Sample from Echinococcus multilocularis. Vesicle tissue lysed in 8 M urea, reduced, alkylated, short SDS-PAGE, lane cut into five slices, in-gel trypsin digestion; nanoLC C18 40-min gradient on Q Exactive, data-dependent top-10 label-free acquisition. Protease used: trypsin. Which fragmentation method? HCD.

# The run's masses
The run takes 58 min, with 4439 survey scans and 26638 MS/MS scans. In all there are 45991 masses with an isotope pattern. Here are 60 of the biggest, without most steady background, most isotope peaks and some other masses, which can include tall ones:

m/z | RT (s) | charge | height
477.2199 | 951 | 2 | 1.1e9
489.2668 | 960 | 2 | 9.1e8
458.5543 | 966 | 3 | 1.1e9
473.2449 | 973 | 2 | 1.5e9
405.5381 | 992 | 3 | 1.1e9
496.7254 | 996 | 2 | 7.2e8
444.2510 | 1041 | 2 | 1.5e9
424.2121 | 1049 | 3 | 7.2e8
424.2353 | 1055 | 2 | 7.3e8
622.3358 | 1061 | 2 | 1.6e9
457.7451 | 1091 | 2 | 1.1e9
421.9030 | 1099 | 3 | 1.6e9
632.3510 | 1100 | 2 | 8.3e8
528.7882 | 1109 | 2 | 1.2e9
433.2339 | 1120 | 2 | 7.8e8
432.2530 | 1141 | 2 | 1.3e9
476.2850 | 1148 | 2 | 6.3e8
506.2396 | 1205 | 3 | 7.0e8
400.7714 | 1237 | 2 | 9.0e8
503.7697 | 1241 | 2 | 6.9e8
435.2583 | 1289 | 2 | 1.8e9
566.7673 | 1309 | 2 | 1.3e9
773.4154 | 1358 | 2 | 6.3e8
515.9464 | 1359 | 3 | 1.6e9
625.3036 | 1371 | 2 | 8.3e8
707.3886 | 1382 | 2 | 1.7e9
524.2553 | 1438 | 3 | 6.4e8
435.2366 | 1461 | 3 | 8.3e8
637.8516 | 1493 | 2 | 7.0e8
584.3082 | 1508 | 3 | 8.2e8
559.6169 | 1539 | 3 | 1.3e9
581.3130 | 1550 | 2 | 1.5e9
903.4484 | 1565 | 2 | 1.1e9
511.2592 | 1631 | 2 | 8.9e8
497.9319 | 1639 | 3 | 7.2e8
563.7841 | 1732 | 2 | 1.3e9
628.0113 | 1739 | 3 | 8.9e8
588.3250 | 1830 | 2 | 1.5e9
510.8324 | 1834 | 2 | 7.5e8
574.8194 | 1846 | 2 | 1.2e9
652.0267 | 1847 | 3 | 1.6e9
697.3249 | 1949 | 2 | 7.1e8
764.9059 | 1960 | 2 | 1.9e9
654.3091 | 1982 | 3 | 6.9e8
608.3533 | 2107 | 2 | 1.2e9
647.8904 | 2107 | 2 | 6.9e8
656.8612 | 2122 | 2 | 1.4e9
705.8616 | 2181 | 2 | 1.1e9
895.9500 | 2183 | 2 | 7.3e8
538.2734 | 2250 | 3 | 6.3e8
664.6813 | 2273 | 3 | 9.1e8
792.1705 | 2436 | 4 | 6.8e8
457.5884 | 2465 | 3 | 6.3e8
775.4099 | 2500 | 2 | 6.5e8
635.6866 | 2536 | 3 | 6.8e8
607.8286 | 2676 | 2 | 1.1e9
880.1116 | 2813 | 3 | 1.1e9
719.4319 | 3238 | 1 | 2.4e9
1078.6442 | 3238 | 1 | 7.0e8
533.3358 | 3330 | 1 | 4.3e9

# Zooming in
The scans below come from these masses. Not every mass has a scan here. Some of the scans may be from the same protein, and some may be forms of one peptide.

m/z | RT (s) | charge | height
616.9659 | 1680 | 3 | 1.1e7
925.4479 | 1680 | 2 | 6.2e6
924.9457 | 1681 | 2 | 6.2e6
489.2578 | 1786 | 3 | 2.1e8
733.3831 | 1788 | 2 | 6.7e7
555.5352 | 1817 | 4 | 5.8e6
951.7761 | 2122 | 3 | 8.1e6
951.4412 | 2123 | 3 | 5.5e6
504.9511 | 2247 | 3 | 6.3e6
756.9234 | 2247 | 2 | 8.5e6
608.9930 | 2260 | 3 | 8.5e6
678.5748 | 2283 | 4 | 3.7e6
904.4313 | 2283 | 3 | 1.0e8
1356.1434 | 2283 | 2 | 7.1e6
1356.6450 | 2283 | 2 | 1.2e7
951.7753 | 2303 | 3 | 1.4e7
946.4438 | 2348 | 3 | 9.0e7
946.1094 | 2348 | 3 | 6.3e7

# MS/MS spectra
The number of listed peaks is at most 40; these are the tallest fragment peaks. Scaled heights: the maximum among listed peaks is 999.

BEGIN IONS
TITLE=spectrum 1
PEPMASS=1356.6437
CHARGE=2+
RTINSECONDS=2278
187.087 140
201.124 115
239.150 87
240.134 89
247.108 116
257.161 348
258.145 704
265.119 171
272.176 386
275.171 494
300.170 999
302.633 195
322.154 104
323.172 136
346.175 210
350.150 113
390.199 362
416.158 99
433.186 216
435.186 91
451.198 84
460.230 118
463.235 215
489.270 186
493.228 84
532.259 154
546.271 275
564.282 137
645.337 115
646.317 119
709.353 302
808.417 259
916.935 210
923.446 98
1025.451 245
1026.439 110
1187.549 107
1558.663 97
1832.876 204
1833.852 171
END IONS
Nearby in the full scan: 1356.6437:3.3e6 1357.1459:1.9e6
Marked peaks: 275.17 [y2 +QK], 390.20 [y3 +D], 489.27 [y4 +V], 709.35 [y6 +GY], 808.42 [y7 +V], 923.45 [y8 +D], 1187.55 [y10 +TY], 1832.88 [y15], 916.94 [y15++], 300.17 [b2 +IW], 463.24 [b3 +Y], 564.28 [b4 +T], 257.16 [y2-H2O], 258.15 [y2-NH3], 546.27 [b4-H2O], 645.34 [b5-H2O], 272.18 [a2], 201.12 [int. TV], 247.11 [int. YT-H2O], 265.12 [int. YT], 322.15 [int. WY-CO], 323.17 [int. PPQ], 350.15 [int. WY], 433.19 [int. WYT-H2O], 435.19 [int. YDVG], 451.20 [int. WYT], 460.23 [int. PPQH], 493.23 [int. YTVE]
Putative peptide: IWYTVESPPQHWTYDVGYVDQK with an M+1 precursor
Estimated confidence: 98%
Not ruled out: none found

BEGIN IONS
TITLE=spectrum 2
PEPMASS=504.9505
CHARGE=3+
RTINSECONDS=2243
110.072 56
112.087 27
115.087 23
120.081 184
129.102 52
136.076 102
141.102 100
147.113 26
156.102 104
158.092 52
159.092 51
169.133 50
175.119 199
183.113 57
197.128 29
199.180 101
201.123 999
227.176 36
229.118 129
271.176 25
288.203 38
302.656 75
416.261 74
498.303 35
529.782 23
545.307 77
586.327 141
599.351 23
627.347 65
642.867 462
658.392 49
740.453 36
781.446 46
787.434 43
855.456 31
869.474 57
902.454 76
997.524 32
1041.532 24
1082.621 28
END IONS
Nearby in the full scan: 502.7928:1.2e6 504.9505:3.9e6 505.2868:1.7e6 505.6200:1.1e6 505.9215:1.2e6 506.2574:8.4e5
Marked peaks: 175.12 [y1 +R], 288.20 [y2 +L], 416.26 [y3 +Q], 545.31 [y4 +E], 658.39 [y5 +L], 787.43 [y6 +E], 902.45 [y7 +D], 529.78 [y8++ +R], 586.33 [y9++ +L], 642.87 [y10++ +L], 229.12 [b2 +DI], 855.46 [b7], 158.09 [y1-NH3], 271.18 [y2-NH3], 1041.53 [y8-NH3], 201.12 [a2], 199.18 [int. IL-CO], 227.18 [int. IL], 498.30 [int. LLRD], 112.09 [imm R-NH3]
Putative peptide: DILLRDELEQLR
Estimated confidence: 99%
Not ruled out: none found

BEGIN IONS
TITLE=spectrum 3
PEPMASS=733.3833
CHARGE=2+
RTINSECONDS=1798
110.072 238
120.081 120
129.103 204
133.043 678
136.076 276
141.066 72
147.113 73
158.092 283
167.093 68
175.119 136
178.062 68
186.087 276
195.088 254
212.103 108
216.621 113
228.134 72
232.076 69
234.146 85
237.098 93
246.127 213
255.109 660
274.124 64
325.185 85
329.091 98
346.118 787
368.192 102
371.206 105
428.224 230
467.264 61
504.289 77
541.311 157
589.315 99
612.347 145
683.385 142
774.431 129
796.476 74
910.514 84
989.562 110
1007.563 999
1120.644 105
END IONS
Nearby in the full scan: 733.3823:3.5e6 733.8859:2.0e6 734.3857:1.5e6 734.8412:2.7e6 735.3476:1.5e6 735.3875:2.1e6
Marked peaks: 147.11 [y1 +K], 234.15 [y2 +S], 371.21 [y3 +H], 428.22 [y4 +G], 541.31 [y5 +L], 612.35 [y6 +A], 683.39 [y7 +A], 796.48 [y8 +L], 910.51 [y9 +N], 1007.56 [y10 +P], 504.29 [y10++], 1120.64 [y11 +L], 186.09 [b2 +NA], 346.12 [b3 +C(+57.02)], 129.10 [y1-H2O], 989.56 [y10-H2O], 329.09 [b3-NH3], 158.09 [a2], 167.09 [int. GH-CO], 195.09 [int. GH], 212.10 [int. PN], 228.13 [int. NL], 232.08 [int. AC(+57.02)], 246.13 [int. C(+57.02)L-CO], 274.12 [int. C(+57.02)L], 325.19 [int. LPN], 467.26 [int. PNLAA], 110.07 [imm H], 133.04 [imm C(cam)]
Putative peptide: NAC(+57.02)LPNLAALGHSK
Estimated confidence: 99%
Not ruled out: none found

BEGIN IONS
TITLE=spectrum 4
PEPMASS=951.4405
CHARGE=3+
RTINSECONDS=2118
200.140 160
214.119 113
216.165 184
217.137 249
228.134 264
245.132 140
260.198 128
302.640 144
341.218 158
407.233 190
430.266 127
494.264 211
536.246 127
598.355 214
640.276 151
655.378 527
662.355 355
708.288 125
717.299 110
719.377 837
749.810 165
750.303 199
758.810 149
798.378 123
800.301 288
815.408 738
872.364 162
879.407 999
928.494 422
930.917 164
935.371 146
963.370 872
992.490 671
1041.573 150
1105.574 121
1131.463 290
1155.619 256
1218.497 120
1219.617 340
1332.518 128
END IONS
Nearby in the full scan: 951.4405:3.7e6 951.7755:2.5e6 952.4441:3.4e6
Marked peaks: 260.20 [y2 +LK], 407.23 [y3 +M(+15.99)], 494.26 [y4 +S], 662.36 [y6 +PA], 719.38 [y7 +G], 879.41 [y8 +C(+57.02)], 992.49 [y9 +L], 1105.57 [y10 +L], 1219.62 [y11 +N], 245.13 [b2 +ML], 640.28 [b5 +EEH], 800.30 [b6 +C(+57.02)], 963.37 [b7 +Y], 1131.46 [b9 +PA], 1218.50 [b10 +S], 717.30 [b12++ +NT], 930.92 [b16++], 430.27 [y4-CH4SO], 598.36 [y6-CH4SO], 655.38 [y7-CH4SO], 815.41 [y8-CH4SO], 928.49 [y9-CH4SO], 1041.57 [y10-CH4SO], 1155.62 [y11-CH4SO], 708.29 [b12-H2O++], 758.81 [b13-H2O++], 217.14 [a2], 935.37 [a7], 200.14 [int. NL-CO], 214.12 [int. VN], 228.13 [int. NL], 341.22 [int. NLL]
Putative peptide: MLEEHC(+57.02)YPASNTTVNLLC(+57.02)GPASM(+15.99)LK
Estimated confidence: 99%
Not ruled out: none found

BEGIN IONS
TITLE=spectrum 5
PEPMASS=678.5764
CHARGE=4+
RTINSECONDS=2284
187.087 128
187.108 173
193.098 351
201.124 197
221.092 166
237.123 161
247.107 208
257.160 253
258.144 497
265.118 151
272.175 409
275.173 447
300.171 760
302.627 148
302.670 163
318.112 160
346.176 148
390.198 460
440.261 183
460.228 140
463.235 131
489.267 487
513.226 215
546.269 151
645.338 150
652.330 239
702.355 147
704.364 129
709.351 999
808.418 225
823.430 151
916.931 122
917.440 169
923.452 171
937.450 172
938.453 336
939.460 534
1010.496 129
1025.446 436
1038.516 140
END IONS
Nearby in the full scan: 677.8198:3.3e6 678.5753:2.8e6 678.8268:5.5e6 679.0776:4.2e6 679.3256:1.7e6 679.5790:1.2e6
Marked peaks: 275.17 [y2 +QK], 390.20 [y3 +D], 489.27 [y4 +V], 652.33 [y5 +Y], 709.35 [y6 +G], 808.42 [y7 +V], 923.45 [y8 +D], 916.93 [y15++], 300.17 [b2 +IW], 463.24 [b3 +Y], 257.16 [y2-H2O], 258.14 [y2-NH3], 187.09 [y3-NH3++], 346.18 [y6-H2O++], 546.27 [b4-H2O], 645.34 [b5-H2O], 272.18 [a2], 193.10 [int. GY-CO], 201.12 [int. TV], 221.09 [int. GY], 237.12 [int. YT-CO], 247.11 [int. YT-H2O], 265.12 [int. YT], 460.23 [int. PPQH], 917.44 [y15++ isotope]
Putative peptide: IWYTVESPPQHWTYDVGYVDQK
Estimated confidence: 90%
Not ruled out: none found

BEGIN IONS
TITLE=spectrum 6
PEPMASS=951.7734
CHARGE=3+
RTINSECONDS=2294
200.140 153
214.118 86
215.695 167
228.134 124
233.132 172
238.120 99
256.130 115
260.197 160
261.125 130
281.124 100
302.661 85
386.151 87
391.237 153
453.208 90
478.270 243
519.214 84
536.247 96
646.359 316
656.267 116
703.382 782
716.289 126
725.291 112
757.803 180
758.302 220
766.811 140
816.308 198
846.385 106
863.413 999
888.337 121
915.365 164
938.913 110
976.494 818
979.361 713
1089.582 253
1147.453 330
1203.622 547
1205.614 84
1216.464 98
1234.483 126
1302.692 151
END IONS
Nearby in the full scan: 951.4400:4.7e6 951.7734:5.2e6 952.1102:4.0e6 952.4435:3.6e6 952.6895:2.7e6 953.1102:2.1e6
Marked peaks: 260.20 [y2 +LK], 391.24 [y3 +M], 478.27 [y4 +S], 646.36 [y6 +PA], 703.38 [y7 +G], 863.41 [y8 +C(+57.02)], 976.49 [y9 +L], 1089.58 [y10 +L], 1203.62 [y11 +N], 1302.69 [y12 +V], 261.13 [b2 +M(+15.99)L], 519.21 [b4 +EE], 656.27 [b5 +H], 816.31 [b6 +C(+57.02)], 979.36 [b7 +Y], 1147.45 [b9 +PA], 1234.48 [b10 +S], 725.29 [b12++ +NT], 938.91 [b16++], 846.39 [y8-NH3], 915.37 [b7-CH4SO], 1216.46 [b10-H2O], 716.29 [b12-H2O++], 766.81 [b13-H2O++], 233.13 [a2], 200.14 [int. NL-CO], 214.12 [int. VN], 228.13 [int. NL], 238.12 [int. PAS-H2O], 256.13 [int. PAS], 386.15 [int. C(+57.02)GPA]
Putative peptide: M(+15.99)LEEHC(+57.02)YPASNTTVNLLC(+57.02)GPASMLK with an M+1 precursor
Estimated confidence: 99%
Not ruled out: none found

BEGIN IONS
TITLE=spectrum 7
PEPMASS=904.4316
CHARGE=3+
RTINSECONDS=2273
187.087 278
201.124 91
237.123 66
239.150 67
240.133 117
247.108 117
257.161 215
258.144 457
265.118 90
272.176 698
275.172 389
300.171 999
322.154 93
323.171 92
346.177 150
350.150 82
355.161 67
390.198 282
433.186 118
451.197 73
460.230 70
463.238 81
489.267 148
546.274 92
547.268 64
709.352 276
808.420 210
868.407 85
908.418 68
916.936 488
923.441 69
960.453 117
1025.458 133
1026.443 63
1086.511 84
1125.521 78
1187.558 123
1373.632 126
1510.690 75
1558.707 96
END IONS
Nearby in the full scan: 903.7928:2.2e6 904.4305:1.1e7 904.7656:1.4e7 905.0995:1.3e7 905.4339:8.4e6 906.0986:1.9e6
The same neutral mass as scan 5, at another charge and at about the same time. Shared peaks include scan 5's b3, y2, y3, y4, y6, y7, y8 and y15++.
Marked peaks: 275.17 [y2 +QK], 390.20 [y3 +D], 489.27 [y4 +V], 709.35 [y6 +GY], 808.42 [y7 +V], 923.44 [y8 +D], 1086.51 [y9 +Y], 1187.56 [y10 +T], 1373.63 [y11 +W], 1510.69 [y12 +H], 868.41 [y14++ +PQ], 916.94 [y15++ +P], 960.45 [y16++ +S], 300.17 [b2 +IW], 463.24 [b3 +Y], 257.16 [y2-H2O], 258.14 [y2-NH3], 187.09 [y3-NH3++], 346.18 [y6-H2O++], 908.42 [y15-NH3++], 546.27 [b4-H2O], 272.18 [a2], 201.12 [int. TV], 237.12 [int. YT-CO], 247.11 [int. YT-H2O], 265.12 [int. YT], 322.15 [int. WY-CO], 323.17 [int. PPQ], 350.15 [int. WY], 433.19 [int. WYT-H2O], 451.20 [int. WYT], 460.23 [int. PPQH]
Putative peptide: IWYTVESPPQHWTYDVGYVDQK
Estimated confidence: 99%
Not ruled out: none found

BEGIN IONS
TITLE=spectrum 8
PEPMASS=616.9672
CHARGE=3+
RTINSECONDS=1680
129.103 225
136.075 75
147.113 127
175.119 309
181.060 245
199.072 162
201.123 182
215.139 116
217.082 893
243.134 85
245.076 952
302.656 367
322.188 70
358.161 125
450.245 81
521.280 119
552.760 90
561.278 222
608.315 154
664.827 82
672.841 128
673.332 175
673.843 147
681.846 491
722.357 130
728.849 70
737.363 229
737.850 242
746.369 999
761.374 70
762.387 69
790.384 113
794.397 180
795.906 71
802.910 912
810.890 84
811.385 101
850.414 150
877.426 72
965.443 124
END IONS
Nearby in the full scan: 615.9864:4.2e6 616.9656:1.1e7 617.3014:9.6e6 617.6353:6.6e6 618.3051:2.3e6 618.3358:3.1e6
Marked peaks: 175.12 [y1 +R], 322.19 [y2 +F], 450.25 [y3 +Q], 521.28 [y4 +A], 608.32 [y5 +S], 722.36 [y6 +N], 850.41 [y7 +Q], 965.44 [y8 +D], 561.28 [y9++ +R], 681.85 [y11++ +QL], 746.37 [y12++ +E], 802.91 [y13++ +L], 245.08 [b2 +DE], 358.16 [b3 +L], 552.76 [y9-NH3++], 672.84 [y11-H2O++], 673.33 [y11-NH3++], 737.36 [y12-H2O++], 737.85 [y12-NH3++], 794.40 [y13-NH3++], 217.08 [a2], 215.14 [int. EL-CO], 243.13 [int. EL]
Putative peptide: DELEQLRDQNSAQFR
Estimated confidence: 99%
Not ruled out: none found

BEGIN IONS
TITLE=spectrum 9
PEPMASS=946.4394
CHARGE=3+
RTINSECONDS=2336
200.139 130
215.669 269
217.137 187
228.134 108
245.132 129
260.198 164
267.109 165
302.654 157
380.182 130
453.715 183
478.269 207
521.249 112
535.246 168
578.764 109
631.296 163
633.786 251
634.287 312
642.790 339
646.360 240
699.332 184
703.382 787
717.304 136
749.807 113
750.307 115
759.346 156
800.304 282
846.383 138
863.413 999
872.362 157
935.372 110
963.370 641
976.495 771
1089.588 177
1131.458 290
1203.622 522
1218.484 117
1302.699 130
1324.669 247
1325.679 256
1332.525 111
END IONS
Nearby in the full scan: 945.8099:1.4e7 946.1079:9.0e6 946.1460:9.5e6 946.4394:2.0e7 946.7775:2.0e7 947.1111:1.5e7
Marked peaks: 260.20 [y2 +LK], 478.27 [y4 +SM], 646.36 [y6 +PA], 703.38 [y7 +G], 863.41 [y8 +C(+57.02)], 976.50 [y9 +L], 1089.59 [y10 +L], 1203.62 [y11 +N], 1302.70 [y12 +V], 245.13 [b2 +ML], 800.30 [b6], 963.37 [b7 +Y], 1131.46 [b9 +PA], 1218.48 [b10 +S], 1332.53 [b11 +N], 846.38 [y8-NH3], 217.14 [a2], 935.37 [a7], 200.14 [int. NL-CO], 228.13 [int. NL], 267.11 [int. EH]
Putative peptide: MLEEHC(+57.02)YPASNTTVNLLC(+57.02)GPASMLK with an M+1 precursor
Estimated confidence: 80%
Not ruled out: MLEEHC(+57.02)YPASN(+0.98)TTVNLLC(+57.02)GPASMLK, probability 15%
Deamidation and a 13C precursor both add about 1 Da.

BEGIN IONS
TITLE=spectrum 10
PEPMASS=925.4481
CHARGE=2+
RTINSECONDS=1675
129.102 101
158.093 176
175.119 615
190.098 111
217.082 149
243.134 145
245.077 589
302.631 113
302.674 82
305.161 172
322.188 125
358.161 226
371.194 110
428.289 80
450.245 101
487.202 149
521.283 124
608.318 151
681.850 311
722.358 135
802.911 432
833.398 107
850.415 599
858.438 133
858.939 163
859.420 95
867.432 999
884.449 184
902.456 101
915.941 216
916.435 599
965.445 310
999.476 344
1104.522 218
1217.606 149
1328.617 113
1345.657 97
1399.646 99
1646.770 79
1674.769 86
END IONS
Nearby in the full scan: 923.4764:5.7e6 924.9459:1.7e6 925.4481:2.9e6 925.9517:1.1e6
Marked peaks: 175.12 [y1 +R], 322.19 [y2 +F], 450.25 [y3 +Q], 521.28 [y4 +A], 608.32 [y5 +S], 722.36 [y6 +N], 850.42 [y7 +Q], 965.45 [y8 +D], 681.85 [y11++ +QLR], 802.91 [y13++ +LE], 867.43 [y14++ +E], 245.08 [b2 +DE], 358.16 [b3 +L], 487.20 [b4 +E], 884.45 [b7 +QLR], 999.48 [b8 +D], 1328.62 [b11 +QNS], 1399.65 [b12 +A], 1674.77 [b14 +QF], 158.09 [y1-NH3], 305.16 [y2-NH3], 833.40 [y7-NH3], 1104.52 [y9-NH3], 1217.61 [y10-NH3], 1345.66 [y11-NH3], 217.08 [a2], 1646.77 [a14], 915.94 [parent-H2O++], 916.44 [parent-NH3++], 243.13 [int. EL], 371.19 [int. LEQ]
Putative peptide: DELEQLRDQNSAQFR with an M+1 precursor
Estimated confidence: 99%
Not ruled out: none found

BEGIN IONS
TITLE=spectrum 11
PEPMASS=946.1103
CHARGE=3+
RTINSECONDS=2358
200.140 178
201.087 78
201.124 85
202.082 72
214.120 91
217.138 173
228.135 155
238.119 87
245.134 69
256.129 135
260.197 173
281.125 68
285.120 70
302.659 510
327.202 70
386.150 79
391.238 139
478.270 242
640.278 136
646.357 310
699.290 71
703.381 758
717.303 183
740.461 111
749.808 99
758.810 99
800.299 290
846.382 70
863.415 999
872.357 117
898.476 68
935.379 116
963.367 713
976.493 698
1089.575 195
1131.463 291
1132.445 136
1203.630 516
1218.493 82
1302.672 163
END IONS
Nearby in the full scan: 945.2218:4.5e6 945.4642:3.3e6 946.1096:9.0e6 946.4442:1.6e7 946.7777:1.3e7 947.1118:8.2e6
Relative to scan 4, the neutral mass is about 15.99 Da lighter. Recurring here: that scan's b2, b5, b6, b7, b9, b10, b12++ and y2. Shifted by that mass: that scan's y3 to 391.24, y4 to 478.27, y6 to 646.36, y7 to 703.38, y8 to 863.42.
Marked peaks: 260.20 [y2 +LK], 391.24 [y3 +M], 478.27 [y4 +S], 646.36 [y6 +PA], 703.38 [y7 +G], 863.42 [y8 +C(+57.02)], 976.49 [y9 +L], 1089.58 [y10 +L], 1203.63 [y11 +N], 1302.67 [y12 +V], 245.13 [b2 +ML], 640.28 [b5 +EEH], 800.30 [b6 +C(+57.02)], 963.37 [b7 +Y], 1131.46 [b9 +PA], 1218.49 [b10 +S], 717.30 [b12++ +NT], 846.38 [y8-NH3], 758.81 [b13-H2O++], 217.14 [a2], 935.38 [a7], 200.14 [int. NL-CO], 201.12 [int. TV], 202.08 [int. SN], 214.12 [int. VN], 228.14 [int. NL], 238.12 [int. PAS-H2O], 256.13 [int. PAS], 327.20 [int. VNL], 386.15 [int. C(+57.02)GPA]
Putative peptide: MLEEHC(+57.02)YPASNTTVNLLC(+57.02)GPASMLK
Estimated confidence: 99%
Not ruled out: none found

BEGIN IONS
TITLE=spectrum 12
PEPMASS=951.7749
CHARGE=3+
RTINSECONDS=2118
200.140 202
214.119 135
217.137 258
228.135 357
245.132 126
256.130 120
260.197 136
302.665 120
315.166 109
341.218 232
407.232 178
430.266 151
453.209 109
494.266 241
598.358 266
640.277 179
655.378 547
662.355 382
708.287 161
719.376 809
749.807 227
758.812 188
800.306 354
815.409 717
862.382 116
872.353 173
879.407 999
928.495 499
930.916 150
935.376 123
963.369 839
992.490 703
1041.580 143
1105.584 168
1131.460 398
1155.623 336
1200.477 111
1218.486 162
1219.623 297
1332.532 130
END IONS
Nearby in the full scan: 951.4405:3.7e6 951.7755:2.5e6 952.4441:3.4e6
Marked peaks: 260.20 [y2 +LK], 407.23 [y3 +M(+15.99)], 494.27 [y4 +S], 662.36 [y6 +PA], 719.38 [y7 +G], 879.41 [y8 +C(+57.02)], 992.49 [y9 +L], 1105.58 [y10 +L], 1219.62 [y11 +N], 245.13 [b2 +ML], 640.28 [b5 +EEH], 800.31 [b6 +C(+57.02)], 963.37 [b7 +Y], 1131.46 [b9 +PA], 1218.49 [b10 +S], 1332.53 [b11 +N], 930.92 [b16++], 430.27 [y4-CH4SO], 598.36 [y6-CH4SO], 655.38 [y7-CH4SO], 815.41 [y8-CH4SO], 862.38 [y8-NH3], 928.50 [y9-CH4SO], 1041.58 [y10-CH4SO], 1155.62 [y11-CH4SO], 1200.48 [b10-H2O], 708.29 [b12-H2O++], 758.81 [b13-H2O++], 217.14 [a2], 935.38 [a7], 200.14 [int. NL-CO], 214.12 [int. VN], 228.14 [int. NL], 256.13 [int. PAS], 315.17 [int. TVN], 341.22 [int. NLL]
Putative peptide: MLEEHC(+57.02)YPASNTTVNLLC(+57.02)GPASM(+15.99)LK with an M+1 precursor
Estimated confidence: 99%
Not ruled out: none found

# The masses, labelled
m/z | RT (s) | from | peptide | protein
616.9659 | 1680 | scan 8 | DELEQLRDQNSAQFR | NADH cytochrome b5 reductase 3 (A0A068YCN9)
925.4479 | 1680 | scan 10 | DELEQLRDQNSAQFR with an M+1 precursor | NADH cytochrome b5 reductase 3 (A0A068YCN9)
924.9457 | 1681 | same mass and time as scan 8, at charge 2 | DELEQLRDQNSAQFR | NADH cytochrome b5 reductase 3 (A0A068YCN9)
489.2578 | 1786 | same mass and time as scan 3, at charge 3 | NAC(+57.02)LPNLAALGHSK | NADH cytochrome b5 reductase 3 (A0A068YCN9)
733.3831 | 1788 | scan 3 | NAC(+57.02)LPNLAALGHSK | NADH cytochrome b5 reductase 3 (A0A068YCN9)
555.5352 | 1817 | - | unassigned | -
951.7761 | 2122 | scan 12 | MLEEHC(+57.02)YPASNTTVNLLC(+57.02)GPASM(+15.99)LK with an M+1 precursor | NADH cytochrome b5 reductase 3 (A0A068YCN9)
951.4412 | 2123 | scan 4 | MLEEHC(+57.02)YPASNTTVNLLC(+57.02)GPASM(+15.99)LK | NADH cytochrome b5 reductase 3 (A0A068YCN9)
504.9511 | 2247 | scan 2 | DILLRDELEQLR | NADH cytochrome b5 reductase 3 (A0A068YCN9)
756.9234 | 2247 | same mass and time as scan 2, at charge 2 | DILLRDELEQLR | NADH cytochrome b5 reductase 3 (A0A068YCN9)
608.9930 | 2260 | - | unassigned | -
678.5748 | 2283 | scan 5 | IWYTVESPPQHWTYDVGYVDQK | NADH cytochrome b5 reductase 3 (A0A068YCN9)
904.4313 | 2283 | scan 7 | IWYTVESPPQHWTYDVGYVDQK | NADH cytochrome b5 reductase 3 (A0A068YCN9)
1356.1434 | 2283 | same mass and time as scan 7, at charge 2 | IWYTVESPPQHWTYDVGYVDQK | NADH cytochrome b5 reductase 3 (A0A068YCN9)
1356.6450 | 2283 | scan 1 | IWYTVESPPQHWTYDVGYVDQK with an M+1 precursor | NADH cytochrome b5 reductase 3 (A0A068YCN9)
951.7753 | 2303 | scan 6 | M(+15.99)LEEHC(+57.02)YPASNTTVNLLC(+57.02)GPASMLK with an M+1 precursor | NADH cytochrome b5 reductase 3 (A0A068YCN9)
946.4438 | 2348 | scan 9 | MLEEHC(+57.02)YPASNTTVNLLC(+57.02)GPASMLK with an M+1 precursor (uncertain) | NADH cytochrome b5 reductase 3 (A0A068YCN9)
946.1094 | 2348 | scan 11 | MLEEHC(+57.02)YPASNTTVNLLC(+57.02)GPASMLK | NADH cytochrome b5 reductase 3 (A0A068YCN9)

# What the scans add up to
- Scans 1, 2, 3, 4, 5, 6, 7, 8, 9, 10, 11 and 12: 5 peptides of NADH cytochrome b5 reductase 3 (EmuJ_000865900, A0A068YCN9). These scans cover residues 242-322 of its 328 residues.